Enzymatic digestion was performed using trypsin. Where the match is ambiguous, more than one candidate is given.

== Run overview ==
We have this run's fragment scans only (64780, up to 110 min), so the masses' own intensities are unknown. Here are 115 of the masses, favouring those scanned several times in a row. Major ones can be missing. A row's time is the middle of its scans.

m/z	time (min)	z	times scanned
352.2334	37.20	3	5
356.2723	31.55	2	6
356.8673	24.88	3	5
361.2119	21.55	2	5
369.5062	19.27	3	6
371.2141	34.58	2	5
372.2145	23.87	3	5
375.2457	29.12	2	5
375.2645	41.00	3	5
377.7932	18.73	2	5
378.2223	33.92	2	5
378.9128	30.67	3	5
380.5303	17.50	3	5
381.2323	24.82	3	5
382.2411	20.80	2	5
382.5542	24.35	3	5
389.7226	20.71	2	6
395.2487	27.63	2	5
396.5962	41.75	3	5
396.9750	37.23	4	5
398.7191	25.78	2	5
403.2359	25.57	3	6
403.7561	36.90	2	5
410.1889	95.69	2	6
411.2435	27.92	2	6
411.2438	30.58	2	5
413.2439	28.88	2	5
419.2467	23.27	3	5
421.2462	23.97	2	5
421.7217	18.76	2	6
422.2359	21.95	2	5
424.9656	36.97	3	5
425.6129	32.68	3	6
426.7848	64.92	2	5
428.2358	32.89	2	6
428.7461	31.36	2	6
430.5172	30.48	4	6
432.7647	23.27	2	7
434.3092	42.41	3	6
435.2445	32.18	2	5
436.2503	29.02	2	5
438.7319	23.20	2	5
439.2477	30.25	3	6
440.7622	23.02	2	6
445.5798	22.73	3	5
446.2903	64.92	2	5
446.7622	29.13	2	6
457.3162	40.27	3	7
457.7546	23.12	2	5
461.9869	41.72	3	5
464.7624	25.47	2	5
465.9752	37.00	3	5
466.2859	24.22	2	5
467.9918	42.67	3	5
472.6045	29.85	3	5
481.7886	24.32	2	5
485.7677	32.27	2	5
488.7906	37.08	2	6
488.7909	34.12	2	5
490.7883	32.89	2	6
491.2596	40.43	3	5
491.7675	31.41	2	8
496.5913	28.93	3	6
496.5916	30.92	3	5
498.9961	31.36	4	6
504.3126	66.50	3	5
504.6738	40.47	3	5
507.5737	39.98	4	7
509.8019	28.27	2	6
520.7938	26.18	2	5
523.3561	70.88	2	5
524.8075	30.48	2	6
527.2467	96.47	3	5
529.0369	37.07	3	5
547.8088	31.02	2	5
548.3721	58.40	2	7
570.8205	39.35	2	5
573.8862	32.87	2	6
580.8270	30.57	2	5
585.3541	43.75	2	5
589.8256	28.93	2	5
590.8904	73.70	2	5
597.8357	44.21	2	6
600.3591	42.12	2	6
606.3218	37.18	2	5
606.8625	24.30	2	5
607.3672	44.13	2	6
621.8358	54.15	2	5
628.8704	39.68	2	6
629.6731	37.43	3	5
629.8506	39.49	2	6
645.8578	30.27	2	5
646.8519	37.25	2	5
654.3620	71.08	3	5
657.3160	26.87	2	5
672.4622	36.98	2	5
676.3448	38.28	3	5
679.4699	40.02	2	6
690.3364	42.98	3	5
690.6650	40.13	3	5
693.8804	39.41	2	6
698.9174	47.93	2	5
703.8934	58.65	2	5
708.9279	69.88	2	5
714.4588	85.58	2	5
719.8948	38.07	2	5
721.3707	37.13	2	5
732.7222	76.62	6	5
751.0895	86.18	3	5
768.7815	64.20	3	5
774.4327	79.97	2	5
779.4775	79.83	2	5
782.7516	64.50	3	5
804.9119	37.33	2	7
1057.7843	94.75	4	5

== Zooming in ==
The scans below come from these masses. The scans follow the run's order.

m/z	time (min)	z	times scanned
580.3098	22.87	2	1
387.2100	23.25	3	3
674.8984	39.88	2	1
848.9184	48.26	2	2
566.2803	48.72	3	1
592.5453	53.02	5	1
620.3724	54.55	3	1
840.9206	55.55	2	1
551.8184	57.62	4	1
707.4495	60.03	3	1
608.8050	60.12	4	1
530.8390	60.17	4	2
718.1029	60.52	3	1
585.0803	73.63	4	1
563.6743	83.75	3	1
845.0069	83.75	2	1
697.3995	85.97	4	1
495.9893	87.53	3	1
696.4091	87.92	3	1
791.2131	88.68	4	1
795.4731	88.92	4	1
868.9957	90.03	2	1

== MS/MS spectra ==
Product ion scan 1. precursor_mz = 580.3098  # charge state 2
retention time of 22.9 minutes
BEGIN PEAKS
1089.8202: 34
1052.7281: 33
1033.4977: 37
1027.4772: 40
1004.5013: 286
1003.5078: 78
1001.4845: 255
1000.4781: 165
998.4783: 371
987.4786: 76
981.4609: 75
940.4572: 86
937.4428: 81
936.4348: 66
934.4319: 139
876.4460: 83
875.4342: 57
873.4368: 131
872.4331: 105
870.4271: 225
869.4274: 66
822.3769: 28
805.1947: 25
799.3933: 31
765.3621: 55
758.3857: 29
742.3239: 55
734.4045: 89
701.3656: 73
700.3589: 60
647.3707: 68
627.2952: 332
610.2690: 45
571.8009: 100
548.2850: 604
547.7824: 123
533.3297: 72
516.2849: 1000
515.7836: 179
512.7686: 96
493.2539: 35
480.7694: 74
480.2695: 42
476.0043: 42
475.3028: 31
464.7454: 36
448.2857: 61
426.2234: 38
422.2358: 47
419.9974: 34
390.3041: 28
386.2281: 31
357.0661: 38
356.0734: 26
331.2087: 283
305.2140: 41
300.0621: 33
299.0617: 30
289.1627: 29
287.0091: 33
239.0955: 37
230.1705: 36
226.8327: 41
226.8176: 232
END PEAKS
Fragment assignments: 289.1627 is y3+ | 426.2234 is y4+ | 627.2952 is y6+ | 742.3239 is y7+ | 533.3297 is b2+ | 647.3707 is b3+ | 734.4045 is b4+ | 464.7454 is b6++ | 493.2539 is b7++ | 610.2690 is y6-NH3+ | 390.3041 is a1+ | 571.8009 is precursor-NH3++ | 305.2140 is intact tag
Best hit: [TMTpro]-IDNSHGGR (high)

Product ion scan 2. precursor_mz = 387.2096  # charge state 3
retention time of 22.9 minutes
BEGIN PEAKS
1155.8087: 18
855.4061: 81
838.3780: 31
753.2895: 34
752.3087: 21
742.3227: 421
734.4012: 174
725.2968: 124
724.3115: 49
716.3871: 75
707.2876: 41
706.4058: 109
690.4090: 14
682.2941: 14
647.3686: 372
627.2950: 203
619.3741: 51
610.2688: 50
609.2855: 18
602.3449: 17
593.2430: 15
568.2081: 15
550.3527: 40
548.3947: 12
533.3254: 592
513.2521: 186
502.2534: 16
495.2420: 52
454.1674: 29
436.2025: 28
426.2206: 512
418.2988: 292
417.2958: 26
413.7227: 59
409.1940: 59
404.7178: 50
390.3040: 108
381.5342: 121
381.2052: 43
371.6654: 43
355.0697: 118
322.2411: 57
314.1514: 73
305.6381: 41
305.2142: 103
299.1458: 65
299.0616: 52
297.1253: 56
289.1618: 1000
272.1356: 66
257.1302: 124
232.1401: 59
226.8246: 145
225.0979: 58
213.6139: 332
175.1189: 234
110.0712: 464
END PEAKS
Same neutral mass as scan 1, in a different charge state and at about the same time. Recurring here: scan 1's b2+, b3+, b4+, y3+, y4+, y6+ and y7+.
Fragment assignments: 175.1189 is y1+ | 232.1401 is y2+ | 289.1618 is y3+ | 426.2206 is y4+ | 213.6139 is y4++ | 513.2521 is y5+ | 257.1302 is y5++ | 627.2950 is y6+ | 314.1514 is y6++ | 742.3227 is y7+ | 371.6654 is y7++ | 418.2988 is b1+ | 533.3254 is b2+ | 647.3686 is b3+ | 734.4012 is b4+ | 272.1356 is y3-NH3+ | 409.1940 is y4-NH3+ | 495.2420 is y5-H2O+ | 609.2855 is y6-H2O+ | 610.2688 is y6-NH3+ | 305.6381 is y6-NH3++ | 724.3115 is y7-H2O+ | 725.2968 is y7-NH3+ | 716.3871 is b4-H2O+ | 390.3040 is a1+ | 619.3741 is a3+ | 706.4058 is a4+ | 381.2052 is precursor-H2O+++ | 381.5342 is precursor-NH3+++ | 225.0979 is internal-SH | 454.1674 is internal-DNSH | 110.0712 is immonium H | 305.2142 is intact tag
Best hit: [TMTpro]-IDNSHGGR (very high)

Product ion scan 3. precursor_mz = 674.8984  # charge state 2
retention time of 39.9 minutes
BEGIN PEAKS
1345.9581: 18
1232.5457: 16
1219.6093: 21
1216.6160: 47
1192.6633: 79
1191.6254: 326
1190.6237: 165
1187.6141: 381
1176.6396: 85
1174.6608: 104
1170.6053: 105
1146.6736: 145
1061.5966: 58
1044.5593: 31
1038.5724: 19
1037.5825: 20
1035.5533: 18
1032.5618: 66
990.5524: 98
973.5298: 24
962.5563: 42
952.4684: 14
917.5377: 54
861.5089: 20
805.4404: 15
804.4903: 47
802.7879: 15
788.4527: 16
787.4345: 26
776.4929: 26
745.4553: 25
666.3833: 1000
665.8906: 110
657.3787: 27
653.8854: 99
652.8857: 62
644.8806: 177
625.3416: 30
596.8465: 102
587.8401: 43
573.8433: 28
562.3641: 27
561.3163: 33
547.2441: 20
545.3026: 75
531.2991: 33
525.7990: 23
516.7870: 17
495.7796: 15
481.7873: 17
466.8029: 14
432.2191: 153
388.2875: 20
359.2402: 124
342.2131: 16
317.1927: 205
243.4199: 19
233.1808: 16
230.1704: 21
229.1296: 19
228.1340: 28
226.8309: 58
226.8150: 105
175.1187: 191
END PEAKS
Fragment assignments: 175.1187 is y1+ | 359.2402 is y3+ | 545.3026 is y5+ | 787.4345 is y7+ | 562.3641 is b2+ | 804.4903 is b4+ | 861.5089 is b5+ | 990.5524 is b6+ | 495.7796 is b6++ | 1061.5966 is b7+ | 531.2991 is b7++ | 587.8401 is b8++ | 342.2131 is y3-NH3+ | 973.5298 is b6-NH3+ | 1044.5593 is b7-NH3+ | 776.4929 is a4+ | 962.5563 is a6+ | 665.8906 is precursor-H2O++ | 666.3833 is precursor-NH3++
Best hit: [TMTpro]-TRLEGEALR (high)

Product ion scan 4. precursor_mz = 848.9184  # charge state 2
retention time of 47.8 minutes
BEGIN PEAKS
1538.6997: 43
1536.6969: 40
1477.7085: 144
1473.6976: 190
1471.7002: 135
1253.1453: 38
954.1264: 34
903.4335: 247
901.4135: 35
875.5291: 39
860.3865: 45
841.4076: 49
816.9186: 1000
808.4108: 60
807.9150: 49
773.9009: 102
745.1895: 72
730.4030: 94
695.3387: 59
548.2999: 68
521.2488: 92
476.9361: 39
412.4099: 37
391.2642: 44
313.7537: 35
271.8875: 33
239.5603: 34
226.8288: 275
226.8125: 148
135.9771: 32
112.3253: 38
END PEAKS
Fragment assignments: 521.2488 is y5+ | 903.4335 is y9+ | 548.2999 is b2+ | 695.3387 is b3+ | 730.4030 is b4-CH4SO+ | 391.2642 is a1+ | 816.9186 is precursor-CH4SO++
Best hit: [TMTpro]-NEM[Oxidation]VPGVEGGMTR (high)

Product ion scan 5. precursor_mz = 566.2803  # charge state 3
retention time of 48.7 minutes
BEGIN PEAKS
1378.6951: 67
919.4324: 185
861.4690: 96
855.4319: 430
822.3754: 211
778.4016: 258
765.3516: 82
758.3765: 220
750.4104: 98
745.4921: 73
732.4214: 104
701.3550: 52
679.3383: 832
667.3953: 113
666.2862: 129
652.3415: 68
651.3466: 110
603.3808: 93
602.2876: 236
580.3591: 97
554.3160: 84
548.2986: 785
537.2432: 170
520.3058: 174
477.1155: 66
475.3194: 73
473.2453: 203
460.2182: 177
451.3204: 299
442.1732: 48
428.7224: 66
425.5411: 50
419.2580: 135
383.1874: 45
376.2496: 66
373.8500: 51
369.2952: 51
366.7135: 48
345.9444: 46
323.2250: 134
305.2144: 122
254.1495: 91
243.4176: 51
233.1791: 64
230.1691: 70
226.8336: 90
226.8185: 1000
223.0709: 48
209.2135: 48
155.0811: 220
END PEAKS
Fragment assignments: 537.2432 is y5+ | 666.2862 is y6+ | 765.3516 is y7+ | 822.3754 is y8+ | 919.4324 is y9+ | 460.2182 is y9++ | 419.2580 is b1+ | 548.2986 is b2+ | 679.3383 is b3+ | 778.4016 is b4+ | 473.2453 is y5-CH4SO+ | 602.2876 is y6-CH4SO+ | 701.3550 is y7-CH4SO+ | 758.3765 is y8-CH4SO+ | 855.4319 is y9-CH4SO+ | 520.3058 is a2+ | 651.3466 is a3+ | 750.4104 is a4+ | 155.0811 is internal-PG | 254.1495 is internal-VPG | 305.2144 is intact tag
Best hit: [TMTpro]-NEMVPGVEGGM[Oxidation]TR (very high)

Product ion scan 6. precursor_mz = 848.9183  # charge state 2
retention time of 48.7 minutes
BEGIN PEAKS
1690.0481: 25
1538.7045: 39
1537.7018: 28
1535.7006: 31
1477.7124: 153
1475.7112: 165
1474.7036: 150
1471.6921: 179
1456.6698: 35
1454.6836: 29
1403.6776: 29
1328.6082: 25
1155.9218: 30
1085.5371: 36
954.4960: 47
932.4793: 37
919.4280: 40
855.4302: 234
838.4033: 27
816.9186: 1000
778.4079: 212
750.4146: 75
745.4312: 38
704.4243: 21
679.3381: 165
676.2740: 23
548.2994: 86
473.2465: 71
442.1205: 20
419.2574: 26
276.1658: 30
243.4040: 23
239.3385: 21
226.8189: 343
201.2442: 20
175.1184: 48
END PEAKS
The same neutral mass as scan 5, in a different charge state and at about the same time. Recurring here: that scan's b1+, b2+, b3+, b4+ and y9+.
Fragment assignments: 175.1184 is y1+ | 276.1658 is y2+ | 919.4280 is y9+ | 419.2574 is b1+ | 548.2994 is b2+ | 679.3381 is b3+ | 778.4079 is b4+ | 932.4793 is b6+ | 473.2465 is y5-CH4SO+ | 855.4302 is y9-CH4SO+ | 954.4960 is y10-CH4SO+ | 1085.5371 is y11-CH4SO+ | 750.4146 is a4+ | 816.9186 is precursor-CH4SO++
Best hit: [TMTpro]-NEMVPGVEGGM[Oxidation]TR (very high)

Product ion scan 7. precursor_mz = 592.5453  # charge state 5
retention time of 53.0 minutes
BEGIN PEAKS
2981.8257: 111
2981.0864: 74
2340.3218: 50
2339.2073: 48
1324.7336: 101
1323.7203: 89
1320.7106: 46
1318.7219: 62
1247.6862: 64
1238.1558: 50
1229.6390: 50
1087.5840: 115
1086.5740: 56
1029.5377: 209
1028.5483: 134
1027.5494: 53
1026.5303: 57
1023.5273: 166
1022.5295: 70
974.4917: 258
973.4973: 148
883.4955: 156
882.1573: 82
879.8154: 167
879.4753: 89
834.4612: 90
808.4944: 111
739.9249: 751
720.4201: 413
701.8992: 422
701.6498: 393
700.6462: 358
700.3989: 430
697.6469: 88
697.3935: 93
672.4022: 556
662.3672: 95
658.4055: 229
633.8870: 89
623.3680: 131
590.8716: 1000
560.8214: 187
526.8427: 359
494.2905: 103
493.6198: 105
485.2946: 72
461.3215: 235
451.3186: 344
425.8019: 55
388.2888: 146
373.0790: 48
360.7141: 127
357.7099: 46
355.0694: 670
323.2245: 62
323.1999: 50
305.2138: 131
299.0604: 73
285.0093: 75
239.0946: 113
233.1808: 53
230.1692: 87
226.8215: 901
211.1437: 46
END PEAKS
Fragment assignments: 451.3186 is y1+ | 623.3680 is y3+ | 720.4201 is y4+ | 360.7141 is y4++ | 834.4612 is y5+ | 633.8870 is y6++ | 739.9249 is y8++ | 493.6198 is y8+++ | 425.8019 is b2++ | 461.3215 is b3++ | 526.8427 is b4++ | 590.8716 is b5++ | 672.4022 is b6++ | 494.2905 is b7+++ | 305.2138 is intact tag
Best hit: [TMTpro]-K[TMTpro]LAMQYHPDK[TMTpro]NPGDK[TMTpro] (very high)

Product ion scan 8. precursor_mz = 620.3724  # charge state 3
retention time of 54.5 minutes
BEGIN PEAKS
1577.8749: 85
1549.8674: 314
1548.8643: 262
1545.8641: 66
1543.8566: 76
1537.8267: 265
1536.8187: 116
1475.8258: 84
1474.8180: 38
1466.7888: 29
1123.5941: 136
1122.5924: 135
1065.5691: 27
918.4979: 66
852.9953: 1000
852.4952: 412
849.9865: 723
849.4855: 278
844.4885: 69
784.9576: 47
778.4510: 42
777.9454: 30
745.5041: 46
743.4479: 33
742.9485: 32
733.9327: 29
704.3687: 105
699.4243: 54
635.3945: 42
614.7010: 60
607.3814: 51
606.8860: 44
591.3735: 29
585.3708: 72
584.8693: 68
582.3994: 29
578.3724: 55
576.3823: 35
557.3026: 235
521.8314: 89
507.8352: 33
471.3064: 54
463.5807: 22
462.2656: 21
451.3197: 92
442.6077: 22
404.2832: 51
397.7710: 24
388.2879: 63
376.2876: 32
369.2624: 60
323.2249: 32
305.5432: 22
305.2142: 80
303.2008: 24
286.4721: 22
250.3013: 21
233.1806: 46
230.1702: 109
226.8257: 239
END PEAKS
Fragment assignments: 462.2656 is y4+ | 704.3687 is y7+ | 918.4979 is y9+ | 1065.5691 is y10+ | 1122.5924 is y11+ | 369.2624 is b1++ | 397.7710 is b2++ | 471.3064 is b3++ | 521.8314 is b4++ | 578.3724 is b5++ | 606.8860 is b6++ | 635.3945 is b7++ | 699.4243 is b8++ | 733.9327 is b9-H2O++ | 784.9576 is b10-NH3++ | 614.7010 is precursor-NH3+++ | 305.2142 is intact tag | 1123.5941 is y11+ isotope
Best hit: [TMTpro]-K[TMTpro]GFTLGGQSTVR (high)

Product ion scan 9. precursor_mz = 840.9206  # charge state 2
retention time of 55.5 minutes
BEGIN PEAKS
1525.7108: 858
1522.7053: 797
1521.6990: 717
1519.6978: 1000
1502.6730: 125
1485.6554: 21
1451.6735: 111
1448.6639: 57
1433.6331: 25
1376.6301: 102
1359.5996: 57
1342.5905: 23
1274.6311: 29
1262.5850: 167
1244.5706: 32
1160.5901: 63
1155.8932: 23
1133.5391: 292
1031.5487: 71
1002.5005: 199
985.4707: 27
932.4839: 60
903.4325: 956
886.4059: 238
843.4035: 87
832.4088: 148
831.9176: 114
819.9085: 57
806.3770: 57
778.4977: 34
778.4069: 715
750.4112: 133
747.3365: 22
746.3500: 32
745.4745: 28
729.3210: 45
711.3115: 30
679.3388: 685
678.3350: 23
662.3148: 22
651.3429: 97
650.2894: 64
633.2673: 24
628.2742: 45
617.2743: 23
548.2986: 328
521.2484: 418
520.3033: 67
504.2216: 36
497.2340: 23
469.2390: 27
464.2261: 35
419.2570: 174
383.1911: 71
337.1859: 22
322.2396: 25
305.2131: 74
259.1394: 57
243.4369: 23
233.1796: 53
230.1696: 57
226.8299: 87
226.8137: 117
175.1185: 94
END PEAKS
Against scan 5, the neutral mass is about 15.99 Da lighter. The peaks in common include that scan's b1+, b2+, b3+ and b4+. Shifted by that mass: scan 5's y5+ to 521.2484, y6+ to 650.2894, y8+ to 806.3770, y9+ to 903.4325.
Fragment assignments: 175.1185 is y1+ | 464.2261 is y4+ | 521.2484 is y5+ | 650.2894 is y6+ | 806.3770 is y8+ | 903.4325 is y9+ | 1002.5005 is y10+ | 1133.5391 is y11+ | 1262.5850 is y12+ | 419.2570 is b1+ | 548.2986 is b2+ | 679.3388 is b3+ | 778.4069 is b4+ | 932.4839 is b6+ | 1031.5487 is b7+ | 1160.5901 is b8+ | 1274.6311 is b10+ | 259.1394 is y2-NH3+ | 504.2216 is y5-NH3+ | 633.2673 is y6-NH3+ | 886.4059 is y9-NH3+ | 985.4707 is y10-NH3+ | 1244.5706 is y12-H2O+ | 662.3148 is b3-NH3+ | 520.3033 is a2+ | 651.3429 is a3+ | 750.4112 is a4+ | 831.9176 is precursor-H2O++ | 832.4088 is precursor-NH3++ | 383.1911 is internal-PGVE | 497.2340 is internal-PGVEGG | 305.2131 is intact tag
Best hit: [TMTpro]-NEMVPGVEGGMTR (very high)

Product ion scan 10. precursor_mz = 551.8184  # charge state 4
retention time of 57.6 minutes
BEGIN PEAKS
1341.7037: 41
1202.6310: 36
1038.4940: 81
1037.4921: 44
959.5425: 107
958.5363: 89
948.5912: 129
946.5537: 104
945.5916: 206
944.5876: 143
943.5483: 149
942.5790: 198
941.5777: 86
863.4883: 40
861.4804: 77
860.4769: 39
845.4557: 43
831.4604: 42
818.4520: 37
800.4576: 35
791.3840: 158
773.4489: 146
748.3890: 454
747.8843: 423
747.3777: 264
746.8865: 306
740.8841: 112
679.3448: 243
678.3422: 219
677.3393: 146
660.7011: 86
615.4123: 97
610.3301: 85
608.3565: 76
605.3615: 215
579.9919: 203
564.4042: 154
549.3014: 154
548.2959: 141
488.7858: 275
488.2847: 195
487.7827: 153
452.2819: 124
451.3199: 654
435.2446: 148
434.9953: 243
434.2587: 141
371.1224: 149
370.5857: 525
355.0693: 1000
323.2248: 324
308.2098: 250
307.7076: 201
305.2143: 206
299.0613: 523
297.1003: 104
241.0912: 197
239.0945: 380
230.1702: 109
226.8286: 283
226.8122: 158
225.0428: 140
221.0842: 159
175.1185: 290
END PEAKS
Fragment assignments: none made
Best hit: unassigned

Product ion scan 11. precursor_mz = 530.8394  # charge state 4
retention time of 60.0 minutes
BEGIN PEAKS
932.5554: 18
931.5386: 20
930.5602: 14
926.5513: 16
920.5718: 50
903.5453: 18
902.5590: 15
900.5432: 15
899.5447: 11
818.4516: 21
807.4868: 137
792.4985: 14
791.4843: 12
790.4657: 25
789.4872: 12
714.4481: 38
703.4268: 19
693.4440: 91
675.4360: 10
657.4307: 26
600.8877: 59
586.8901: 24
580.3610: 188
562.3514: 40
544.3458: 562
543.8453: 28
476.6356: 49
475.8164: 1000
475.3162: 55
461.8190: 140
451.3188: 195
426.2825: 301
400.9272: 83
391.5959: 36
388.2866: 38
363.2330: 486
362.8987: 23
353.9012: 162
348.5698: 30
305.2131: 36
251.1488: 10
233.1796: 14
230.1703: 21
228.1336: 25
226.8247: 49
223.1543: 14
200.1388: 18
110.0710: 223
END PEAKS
Fragment assignments: 451.3188 is y1+ | 580.3610 is y2+ | 693.4440 is y3+ | 807.4868 is y4+ | 920.5718 is y5+ | 426.2825 is b2++ | 475.8164 is b3++ | 544.3458 is b4++ | 363.2330 is b4+++ | 600.8877 is b5++ | 400.9272 is b5+++ | 657.4307 is b6++ | 714.4481 is b7++ | 476.6356 is b7+++ | 562.3514 is y2-H2O+ | 675.4360 is y3-H2O+ | 790.4657 is y4-NH3+ | 902.5590 is y5-H2O+ | 903.5453 is y5-NH3+ | 200.1388 is internal-IN-CO | 223.1543 is internal-HI-CO | 228.1336 is internal-IN | 251.1488 is internal-HI | 110.0710 is immonium H | 305.2131 is intact tag
Best hit: [TMTpro]-NK[TMTpro]VHIINLEK[TMTpro] (very high)

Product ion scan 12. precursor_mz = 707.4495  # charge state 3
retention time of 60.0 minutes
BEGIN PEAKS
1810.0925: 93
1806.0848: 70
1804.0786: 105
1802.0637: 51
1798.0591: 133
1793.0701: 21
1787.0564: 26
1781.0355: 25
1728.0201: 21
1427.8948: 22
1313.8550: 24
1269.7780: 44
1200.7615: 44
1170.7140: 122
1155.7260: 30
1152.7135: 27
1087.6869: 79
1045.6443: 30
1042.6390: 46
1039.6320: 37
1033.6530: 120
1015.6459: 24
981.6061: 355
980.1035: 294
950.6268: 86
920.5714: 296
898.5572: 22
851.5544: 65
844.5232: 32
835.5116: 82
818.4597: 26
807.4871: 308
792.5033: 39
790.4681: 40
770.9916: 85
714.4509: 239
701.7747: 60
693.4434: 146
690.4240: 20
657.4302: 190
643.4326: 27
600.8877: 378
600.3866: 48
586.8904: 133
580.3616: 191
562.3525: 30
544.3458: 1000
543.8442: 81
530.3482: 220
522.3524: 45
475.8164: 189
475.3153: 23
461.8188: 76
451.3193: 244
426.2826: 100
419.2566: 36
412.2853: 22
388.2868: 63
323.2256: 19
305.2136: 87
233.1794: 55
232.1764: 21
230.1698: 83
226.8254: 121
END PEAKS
The same neutral mass as scan 11, at another charge and at about the same time. Recurring here: that scan's b5++, b6++, b7++, y1+, y2+, y3+, y4+ and y5+.
Fragment assignments: 451.3193 is y1+ | 580.3616 is y2+ | 693.4434 is y3+ | 807.4871 is y4+ | 920.5714 is y5+ | 1033.6530 is y6+ | 1170.7140 is y7+ | 1269.7780 is y8+ | 419.2566 is b1+ | 851.5544 is b2+ | 426.2826 is b2++ | 950.6268 is b3+ | 475.8164 is b3++ | 1087.6869 is b4+ | 544.3458 is b4++ | 1200.7615 is b5+ | 600.8877 is b5++ | 1313.8550 is b6+ | 657.4302 is b6++ | 1427.8948 is b7+ | 714.4509 is b7++ | 770.9916 is b8++ | 835.5116 is b9++ | 562.3525 is y2-H2O+ | 790.4681 is y4-NH3+ | 1015.6459 is y6-H2O+ | 1152.7135 is y7-H2O+ | 701.7747 is precursor-NH3+++ | 305.2136 is intact tag
Best hit: [TMTpro]-NK[TMTpro]VHIINLEK[TMTpro] (very high)

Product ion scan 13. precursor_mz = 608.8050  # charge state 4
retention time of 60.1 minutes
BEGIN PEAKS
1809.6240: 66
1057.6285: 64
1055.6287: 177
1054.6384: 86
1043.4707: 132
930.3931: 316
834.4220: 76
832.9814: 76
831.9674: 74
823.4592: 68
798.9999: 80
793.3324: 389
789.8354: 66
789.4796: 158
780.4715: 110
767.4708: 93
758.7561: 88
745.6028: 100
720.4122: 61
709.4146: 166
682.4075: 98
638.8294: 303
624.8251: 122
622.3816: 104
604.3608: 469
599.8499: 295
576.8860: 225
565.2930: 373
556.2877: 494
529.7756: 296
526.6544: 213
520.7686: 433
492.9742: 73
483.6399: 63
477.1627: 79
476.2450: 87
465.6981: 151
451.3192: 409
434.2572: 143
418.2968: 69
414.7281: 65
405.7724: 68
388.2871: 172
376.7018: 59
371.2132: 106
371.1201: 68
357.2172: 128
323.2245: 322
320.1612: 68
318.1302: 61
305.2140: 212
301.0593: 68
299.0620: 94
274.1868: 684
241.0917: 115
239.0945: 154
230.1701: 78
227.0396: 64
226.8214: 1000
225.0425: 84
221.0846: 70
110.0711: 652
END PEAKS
Fragment assignments: 274.1868 is y2+ | 476.2450 is y4+ | 793.3324 is y7+ | 930.3931 is y8+ | 465.6981 is y8++ | 1043.4707 is y9+ | 434.2572 is b1+ | 604.3608 is b3+ | 371.2132 is b4++ | 414.7281 is b5++ | 529.7756 is b7++ | 565.2930 is b8++ | 638.8294 is b9++ | 520.7686 is b7-H2O++ | 556.2877 is b8-H2O++ | 318.1302 is internal-SET | 320.1612 is internal-TAF | 110.0711 is immonium H | 305.2140 is intact tag
Best hit: [TMTpro]-ELGHSETAFLLHSDDSDVR (very high)

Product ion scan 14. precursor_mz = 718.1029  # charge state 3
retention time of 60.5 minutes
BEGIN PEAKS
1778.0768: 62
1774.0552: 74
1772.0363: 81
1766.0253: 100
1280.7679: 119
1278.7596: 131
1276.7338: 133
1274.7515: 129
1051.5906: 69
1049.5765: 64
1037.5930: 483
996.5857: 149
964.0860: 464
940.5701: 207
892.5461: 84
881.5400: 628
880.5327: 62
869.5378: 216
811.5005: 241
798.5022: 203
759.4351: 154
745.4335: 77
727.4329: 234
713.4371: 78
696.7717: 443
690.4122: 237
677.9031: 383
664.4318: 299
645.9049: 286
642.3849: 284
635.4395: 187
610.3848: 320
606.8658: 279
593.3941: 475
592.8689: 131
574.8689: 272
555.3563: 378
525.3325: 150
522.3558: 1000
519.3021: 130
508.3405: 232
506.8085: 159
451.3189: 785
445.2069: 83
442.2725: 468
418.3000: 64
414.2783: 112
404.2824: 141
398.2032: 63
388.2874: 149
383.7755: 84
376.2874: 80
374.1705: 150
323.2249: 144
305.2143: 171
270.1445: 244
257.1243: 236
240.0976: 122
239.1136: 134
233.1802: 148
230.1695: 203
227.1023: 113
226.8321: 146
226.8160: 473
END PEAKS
Fragment assignments: 451.3189 is y1+ | 522.3558 is y2+ | 635.4395 is y3+ | 798.5022 is y4+ | 869.5378 is y5+ | 940.5701 is y6+ | 506.8085 is b3++ | 606.8658 is b5++ | 642.3849 is b6++ | 677.9031 is b7++ | 759.4351 is b8++ | 696.7717 is precursor-CH4SO+++ | 305.2143 is intact tag
Best hit: [TMTpro]-M[Oxidation]K[TMTpro]QTVAAYIAK[TMTpro] (very high)

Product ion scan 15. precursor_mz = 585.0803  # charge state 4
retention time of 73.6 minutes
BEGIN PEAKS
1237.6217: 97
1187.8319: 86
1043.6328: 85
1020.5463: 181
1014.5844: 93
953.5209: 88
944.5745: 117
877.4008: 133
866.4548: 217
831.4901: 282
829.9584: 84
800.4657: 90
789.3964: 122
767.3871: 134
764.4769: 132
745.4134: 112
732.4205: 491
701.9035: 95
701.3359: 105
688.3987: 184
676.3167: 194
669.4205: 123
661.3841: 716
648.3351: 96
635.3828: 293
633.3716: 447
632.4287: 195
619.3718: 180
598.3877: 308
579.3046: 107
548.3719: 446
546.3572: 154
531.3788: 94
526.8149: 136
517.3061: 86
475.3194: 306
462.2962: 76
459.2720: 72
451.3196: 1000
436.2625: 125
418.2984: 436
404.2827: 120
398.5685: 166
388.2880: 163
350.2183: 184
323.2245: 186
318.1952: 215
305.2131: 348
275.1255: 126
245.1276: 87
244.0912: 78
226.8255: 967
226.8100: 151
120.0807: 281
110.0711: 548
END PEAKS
Fragment assignments: 451.3196 is y1+ | 800.4657 is y3+ | 1020.5463 is y5+ | 579.3046 is y6++ | 418.2984 is b1+ | 475.3194 is b2+ | 546.3572 is b3+ | 661.3841 is b4+ | 732.4205 is b5+ | 831.4901 is b6+ | 944.5745 is b7+ | 1043.6328 is b8+ | 635.3828 is y2-H2O+ | 244.0912 is internal-GAD | 275.1255 is internal-HH | 350.2183 is internal-IVH | 110.0711 is immonium H | 120.0807 is immonium F | 305.2131 is intact tag
Best hit: [TMTpro]-LGADAVIVHHGYFW[Oxidation]K[TMTpro] (moderate)

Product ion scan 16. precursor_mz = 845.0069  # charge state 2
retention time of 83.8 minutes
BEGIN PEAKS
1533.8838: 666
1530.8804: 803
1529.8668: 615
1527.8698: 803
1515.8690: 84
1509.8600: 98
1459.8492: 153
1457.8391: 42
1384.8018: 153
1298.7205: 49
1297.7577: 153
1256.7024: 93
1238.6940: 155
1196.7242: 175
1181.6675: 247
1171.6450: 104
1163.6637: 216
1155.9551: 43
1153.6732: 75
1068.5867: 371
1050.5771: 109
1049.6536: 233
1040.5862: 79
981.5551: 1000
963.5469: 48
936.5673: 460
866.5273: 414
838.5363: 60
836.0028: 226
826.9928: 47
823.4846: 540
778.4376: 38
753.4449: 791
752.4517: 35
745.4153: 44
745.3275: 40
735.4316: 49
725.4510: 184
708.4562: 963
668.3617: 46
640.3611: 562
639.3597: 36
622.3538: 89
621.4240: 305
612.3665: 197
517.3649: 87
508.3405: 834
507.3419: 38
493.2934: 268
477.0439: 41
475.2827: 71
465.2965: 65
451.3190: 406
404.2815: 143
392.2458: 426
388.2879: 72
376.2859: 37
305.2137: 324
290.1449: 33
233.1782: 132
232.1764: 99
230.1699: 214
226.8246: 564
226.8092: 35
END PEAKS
Fragment assignments: 451.3190 is y1+ | 508.3405 is y2+ | 621.4240 is y3+ | 708.4562 is y4+ | 823.4846 is y5+ | 936.5673 is y6+ | 1049.6536 is y7+ | 1196.7242 is y8+ | 1297.7577 is y9+ | 392.2458 is b1+ | 493.2934 is b2+ | 640.3611 is b3+ | 753.4449 is b4+ | 866.5273 is b5+ | 981.5551 is b6+ | 1068.5867 is b7+ | 1181.6675 is b8+ | 1238.6940 is b9+ | 475.2827 is b2-H2O+ | 622.3538 is b3-H2O+ | 735.4316 is b4-H2O+ | 963.5469 is b6-H2O+ | 1050.5771 is b7-H2O+ | 1163.6637 is b8-H2O+ | 465.2965 is a2+ | 612.3665 is a3+ | 725.4510 is a4+ | 838.5363 is a5+ | 1040.5862 is a7+ | 1153.6732 is a8+ | 836.0028 is precursor-H2O++ | 305.2137 is intact tag
Best hit: [TMTpro]-STFLLDSLGK[TMTpro] (very high)

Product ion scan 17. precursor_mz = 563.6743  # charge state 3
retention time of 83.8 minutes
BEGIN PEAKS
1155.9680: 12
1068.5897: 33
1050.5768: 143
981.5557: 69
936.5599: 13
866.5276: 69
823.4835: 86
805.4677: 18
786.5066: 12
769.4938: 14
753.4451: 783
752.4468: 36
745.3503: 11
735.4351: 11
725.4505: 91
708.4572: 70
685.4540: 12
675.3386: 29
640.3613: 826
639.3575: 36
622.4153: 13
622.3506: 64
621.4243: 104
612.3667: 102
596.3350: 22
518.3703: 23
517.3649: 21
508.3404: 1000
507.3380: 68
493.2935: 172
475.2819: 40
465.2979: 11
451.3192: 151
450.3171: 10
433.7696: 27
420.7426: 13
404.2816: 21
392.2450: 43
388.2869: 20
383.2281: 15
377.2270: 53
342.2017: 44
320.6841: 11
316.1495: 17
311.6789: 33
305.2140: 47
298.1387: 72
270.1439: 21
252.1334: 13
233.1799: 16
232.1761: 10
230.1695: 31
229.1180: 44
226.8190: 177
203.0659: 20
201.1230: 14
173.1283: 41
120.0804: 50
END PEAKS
The same neutral mass as scan 16, in a different charge state and at about the same time. Shared peaks include scan 16's b6+, b7+, y1+, y2+, y3+, y4+, y5+ and y6+.
Fragment assignments: 451.3192 is y1+ | 508.3404 is y2+ | 621.4243 is y3+ | 708.4572 is y4+ | 823.4835 is y5+ | 936.5599 is y6+ | 392.2450 is b1+ | 493.2935 is b2+ | 640.3613 is b3+ | 753.4451 is b4+ | 866.5276 is b5+ | 981.5557 is b6+ | 1068.5897 is b7+ | 805.4677 is y5-H2O+ | 475.2819 is b2-H2O+ | 622.3506 is b3-H2O+ | 735.4351 is b4-H2O+ | 1050.5768 is b7-H2O+ | 465.2979 is a2+ | 612.3667 is a3+ | 725.4505 is a4+ | 173.1283 is internal-SL-CO | 201.1230 is internal-SL | 203.0659 is internal-DS | 229.1180 is internal-LD | 298.1387 is internal-LDS-H2O | 316.1495 is internal-LDS | 342.2017 is internal-LLD | 120.0804 is immonium F | 305.2140 is intact tag
Best hit: [TMTpro]-STFLLDSLGK[TMTpro] (very high)

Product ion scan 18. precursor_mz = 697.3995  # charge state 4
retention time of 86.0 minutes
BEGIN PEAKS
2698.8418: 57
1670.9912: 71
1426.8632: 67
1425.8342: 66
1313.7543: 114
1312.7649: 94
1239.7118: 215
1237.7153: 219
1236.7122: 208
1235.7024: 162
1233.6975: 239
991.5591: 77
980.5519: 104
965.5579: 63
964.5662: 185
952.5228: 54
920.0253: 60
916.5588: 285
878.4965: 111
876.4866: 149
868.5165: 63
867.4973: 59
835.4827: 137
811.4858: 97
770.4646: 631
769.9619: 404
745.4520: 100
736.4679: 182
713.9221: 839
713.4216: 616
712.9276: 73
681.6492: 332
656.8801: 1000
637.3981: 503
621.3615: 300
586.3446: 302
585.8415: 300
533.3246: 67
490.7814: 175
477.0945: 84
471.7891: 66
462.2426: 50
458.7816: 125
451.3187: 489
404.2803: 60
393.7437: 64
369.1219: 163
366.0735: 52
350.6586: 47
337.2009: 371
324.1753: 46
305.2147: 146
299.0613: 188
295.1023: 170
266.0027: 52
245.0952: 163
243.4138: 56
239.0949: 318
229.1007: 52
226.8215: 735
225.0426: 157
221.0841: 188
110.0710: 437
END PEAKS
Fragment assignments: 451.3187 is y1+ | 637.3981 is y2+ | 736.4679 is y3+ | 980.5519 is y5+ | 490.7814 is y5++ | 337.2009 is b3++ | 393.7437 is b4++ | 471.7891 is b6++ | 585.8415 is b8++ | 621.3615 is b9++ | 1312.7649 is b10+ | 656.8801 is b10++ | 1425.8342 is b11+ | 713.4216 is b11++ | 769.9619 is b12++ | 835.4827 is b13++ | 916.5588 is y5-CH4SO+ | 458.7816 is y5-CH4SO++ | 868.5165 is b5-NH3+ | 245.0952 is internal-PM[Oxidation] | 110.0710 is immonium H | 305.2147 is intact tag | 586.3446 is b8++ isotope | 713.9221 is b11++ isotope | 770.4646 is b12++ isotope
Best hit: [TMTpro]-RPDIVGLDAAILMHPM[Oxidation]VWK[TMTpro] (very high)

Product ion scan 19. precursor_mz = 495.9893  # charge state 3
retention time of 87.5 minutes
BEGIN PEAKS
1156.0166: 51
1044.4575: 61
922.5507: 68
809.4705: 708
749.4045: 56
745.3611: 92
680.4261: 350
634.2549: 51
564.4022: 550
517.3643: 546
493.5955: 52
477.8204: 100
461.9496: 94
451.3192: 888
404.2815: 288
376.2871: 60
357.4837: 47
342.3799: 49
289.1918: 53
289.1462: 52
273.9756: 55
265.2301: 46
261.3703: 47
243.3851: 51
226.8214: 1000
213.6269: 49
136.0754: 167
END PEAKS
Fragment assignments: 451.3192 is y1+ | 564.4022 is y2+ | 404.2815 is b1+ | 517.3643 is b2+ | 680.4261 is b3+ | 809.4705 is b4+ | 922.5507 is b5+ | 376.2871 is a1+ | 136.0754 is immonium Y
Best hit: [TMTpro]-VLYEILK[TMTpro] (very high)

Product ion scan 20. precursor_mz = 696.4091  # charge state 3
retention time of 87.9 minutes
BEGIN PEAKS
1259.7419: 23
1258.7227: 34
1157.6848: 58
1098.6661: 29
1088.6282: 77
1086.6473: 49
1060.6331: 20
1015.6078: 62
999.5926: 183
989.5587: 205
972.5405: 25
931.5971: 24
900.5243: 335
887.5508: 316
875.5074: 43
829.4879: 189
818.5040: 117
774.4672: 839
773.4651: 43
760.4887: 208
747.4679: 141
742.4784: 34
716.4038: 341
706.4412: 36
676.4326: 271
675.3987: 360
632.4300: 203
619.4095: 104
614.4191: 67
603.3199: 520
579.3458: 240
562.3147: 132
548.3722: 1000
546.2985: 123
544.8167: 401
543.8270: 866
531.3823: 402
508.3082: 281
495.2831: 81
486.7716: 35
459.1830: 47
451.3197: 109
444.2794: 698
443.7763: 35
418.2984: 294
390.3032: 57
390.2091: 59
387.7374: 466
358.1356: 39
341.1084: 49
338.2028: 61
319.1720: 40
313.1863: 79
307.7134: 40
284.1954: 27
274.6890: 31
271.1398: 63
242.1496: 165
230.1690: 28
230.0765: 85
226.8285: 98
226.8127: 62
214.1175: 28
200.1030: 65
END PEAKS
Fragment assignments: 319.1720 is y3+ | 390.2091 is y4+ | 546.2985 is y6+ | 603.3199 is y7+ | 716.4038 is y8+ | 829.4879 is y9+ | 900.5243 is y10+ | 999.5926 is y11+ | 1098.6661 is y12+ | 418.2984 is b1+ | 531.3823 is b2+ | 632.4300 is b3+ | 760.4887 is b4+ | 875.5074 is b5+ | 989.5587 is b6+ | 1088.6282 is b7+ | 1258.7227 is b9+ | 614.4191 is b3-H2O+ | 742.4784 is b4-H2O+ | 390.3032 is a1+ | 1060.6331 is a7+ | 214.1175 is internal-GGV | 284.1954 is internal-VAI | 313.1863 is internal-NVV | 358.1356 is internal-QN[Deamidated]N | 459.1830 is internal-TQN[Deamidated]N
Best hit: [TMTpro]-LITQN[Deamidated]NVVAIIGGVASGR (high); alternatively [TMTpro]-LITQNN[Deamidated]VVAIIGGVASGR (very low)
Too few site-determining ions to place the modification firmly.

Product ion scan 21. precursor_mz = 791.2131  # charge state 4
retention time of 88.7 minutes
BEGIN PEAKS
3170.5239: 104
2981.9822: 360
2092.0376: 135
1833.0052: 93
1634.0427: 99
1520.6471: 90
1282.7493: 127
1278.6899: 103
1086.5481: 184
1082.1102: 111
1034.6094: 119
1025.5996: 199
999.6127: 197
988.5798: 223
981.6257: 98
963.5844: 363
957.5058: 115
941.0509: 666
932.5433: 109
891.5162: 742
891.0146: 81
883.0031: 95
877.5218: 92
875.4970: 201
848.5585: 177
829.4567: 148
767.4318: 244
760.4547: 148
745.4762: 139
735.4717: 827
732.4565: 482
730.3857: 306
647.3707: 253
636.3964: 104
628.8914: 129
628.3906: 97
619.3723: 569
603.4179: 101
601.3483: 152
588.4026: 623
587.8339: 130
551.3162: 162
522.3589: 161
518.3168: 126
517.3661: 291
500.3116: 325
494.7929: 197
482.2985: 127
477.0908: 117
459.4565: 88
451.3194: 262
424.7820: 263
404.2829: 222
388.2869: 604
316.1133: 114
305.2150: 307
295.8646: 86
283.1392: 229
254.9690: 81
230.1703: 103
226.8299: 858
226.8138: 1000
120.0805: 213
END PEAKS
Fragment assignments: 451.3194 is y1+ | 522.3589 is y2+ | 619.3723 is y3+ | 732.4565 is y4+ | 999.6127 is y7+ | 500.3116 is y7++ | 404.2829 is b1+ | 517.3661 is b2+ | 588.4026 is b3+ | 735.4717 is b4+ | 848.5585 is b5+ | 963.5844 is b6+ | 1034.6094 is b7+ | 1278.6899 is b9+ | 891.5162 is b11++ | 941.0509 is b12++ | 1082.1102 is b15++ | 883.0031 is b11-NH3++ | 932.5433 is b12-NH3++ | 283.1392 is internal-PAN | 316.1133 is internal-DAE | 603.4179 is internal-AK[TMTpro]V | 120.0805 is immonium F | 305.2150 is intact tag
Best hit: [TMTpro]-VLAFLDAEDAK[TMTpro]VPANPGILN[Ammonia-loss]AK[TMTpro] (moderate)

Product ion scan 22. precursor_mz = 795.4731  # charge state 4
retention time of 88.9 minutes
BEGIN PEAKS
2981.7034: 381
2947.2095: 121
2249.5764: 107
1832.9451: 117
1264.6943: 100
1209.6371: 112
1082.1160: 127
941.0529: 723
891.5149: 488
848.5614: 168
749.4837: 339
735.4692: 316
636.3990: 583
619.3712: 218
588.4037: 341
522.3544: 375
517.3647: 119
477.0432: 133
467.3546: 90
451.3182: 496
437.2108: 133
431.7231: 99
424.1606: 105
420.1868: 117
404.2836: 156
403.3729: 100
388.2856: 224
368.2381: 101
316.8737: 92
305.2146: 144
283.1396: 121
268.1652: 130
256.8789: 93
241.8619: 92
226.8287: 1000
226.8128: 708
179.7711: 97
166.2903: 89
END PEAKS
Fragment assignments: 451.3182 is y1+ | 522.3544 is y2+ | 636.3990 is y3+ | 749.4837 is y4+ | 404.2836 is b1+ | 517.3647 is b2+ | 588.4037 is b3+ | 735.4692 is b4+ | 848.5614 is b5+ | 891.5149 is b11++ | 941.0529 is b12++ | 1082.1160 is b15++ | 619.3712 is y3-NH3+ | 268.1652 is internal-VPA | 283.1396 is internal-PAN | 437.2108 is internal-PANPG | 305.2146 is intact tag
Best hit: [TMTpro]-VLAFLDAEDAK[TMTpro]VPANPGILNAK[TMTpro] (very high)

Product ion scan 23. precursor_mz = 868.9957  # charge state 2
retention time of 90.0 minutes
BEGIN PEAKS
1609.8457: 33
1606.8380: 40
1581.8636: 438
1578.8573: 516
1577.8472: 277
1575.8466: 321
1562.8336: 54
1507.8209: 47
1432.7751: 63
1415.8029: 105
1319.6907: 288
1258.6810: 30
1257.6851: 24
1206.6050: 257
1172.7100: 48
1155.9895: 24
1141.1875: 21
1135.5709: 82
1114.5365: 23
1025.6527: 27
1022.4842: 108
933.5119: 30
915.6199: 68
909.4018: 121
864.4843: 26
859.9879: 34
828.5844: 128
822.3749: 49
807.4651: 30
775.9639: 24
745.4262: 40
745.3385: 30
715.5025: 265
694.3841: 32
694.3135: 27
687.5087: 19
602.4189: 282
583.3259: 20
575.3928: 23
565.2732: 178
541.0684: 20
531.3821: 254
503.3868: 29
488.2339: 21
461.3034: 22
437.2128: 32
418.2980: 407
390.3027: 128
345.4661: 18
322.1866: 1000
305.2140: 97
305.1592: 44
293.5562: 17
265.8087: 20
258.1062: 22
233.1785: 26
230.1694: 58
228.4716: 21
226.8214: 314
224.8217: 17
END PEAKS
Fragment assignments: 322.1866 is y2+ | 437.2128 is y3+ | 565.2732 is y5+ | 694.3135 is y6+ | 822.3749 is y7+ | 909.4018 is y8+ | 1022.4842 is y9+ | 1135.5709 is y10+ | 1206.6050 is y11+ | 1319.6907 is y12+ | 418.2980 is b1+ | 531.3821 is b2+ | 602.4189 is b3+ | 715.5025 is b4+ | 828.5844 is b5+ | 915.6199 is b6+ | 1172.7100 is b8+ | 1415.8029 is b11+ | 305.1592 is y2-NH3+ | 390.3027 is a1+ | 503.3868 is a2+ | 687.5087 is a4+ | 859.9879 is precursor-H2O++ | 258.1062 is internal-QE | 305.2140 is intact tag
Best hit: [TMTpro]-LIALLSQEGADFR (very high)

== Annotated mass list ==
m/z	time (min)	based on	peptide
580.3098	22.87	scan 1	[TMTpro]-IDNSHGGR
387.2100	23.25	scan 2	[TMTpro]-IDNSHGGR
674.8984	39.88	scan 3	[TMTpro]-TRLEGEALR
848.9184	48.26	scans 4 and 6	[TMTpro]-NEMVPGVEGGM[Oxidation]TR
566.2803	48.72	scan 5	[TMTpro]-NEMVPGVEGGM[Oxidation]TR
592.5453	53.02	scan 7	[TMTpro]-K[TMTpro]LAMQYHPDK[TMTpro]NPGDK[TMTpro]
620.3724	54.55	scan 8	[TMTpro]-K[TMTpro]GFTLGGQSTVR
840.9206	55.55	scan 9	[TMTpro]-NEMVPGVEGGMTR
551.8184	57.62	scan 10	not assigned
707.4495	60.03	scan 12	[TMTpro]-NK[TMTpro]VHIINLEK[TMTpro]
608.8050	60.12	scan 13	[TMTpro]-ELGHSETAFLLHSDDSDVR
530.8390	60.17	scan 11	[TMTpro]-NK[TMTpro]VHIINLEK[TMTpro]
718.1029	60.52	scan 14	[TMTpro]-M[Oxidation]K[TMTpro]QTVAAYIAK[TMTpro]
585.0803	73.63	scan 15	[TMTpro]-LGADAVIVHHGYFW[Oxidation]K[TMTpro] (uncertain)
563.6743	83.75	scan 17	[TMTpro]-STFLLDSLGK[TMTpro]
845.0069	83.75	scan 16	[TMTpro]-STFLLDSLGK[TMTpro]
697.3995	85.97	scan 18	[TMTpro]-RPDIVGLDAAILMHPM[Oxidation]VWK[TMTpro]
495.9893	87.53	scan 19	[TMTpro]-VLYEILK[TMTpro]
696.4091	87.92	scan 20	[TMTpro]-LITQN[Deamidated]NVVAIIGGVASGR (site uncertain)
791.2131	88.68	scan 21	[TMTpro]-VLAFLDAEDAK[TMTpro]VPANPGILN[Ammonia-loss]AK[TMTpro] (uncertain)
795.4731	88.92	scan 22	[TMTpro]-VLAFLDAEDAK[TMTpro]VPANPGILNAK[TMTpro]
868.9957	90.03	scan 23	[TMTpro]-LIALLSQEGADFR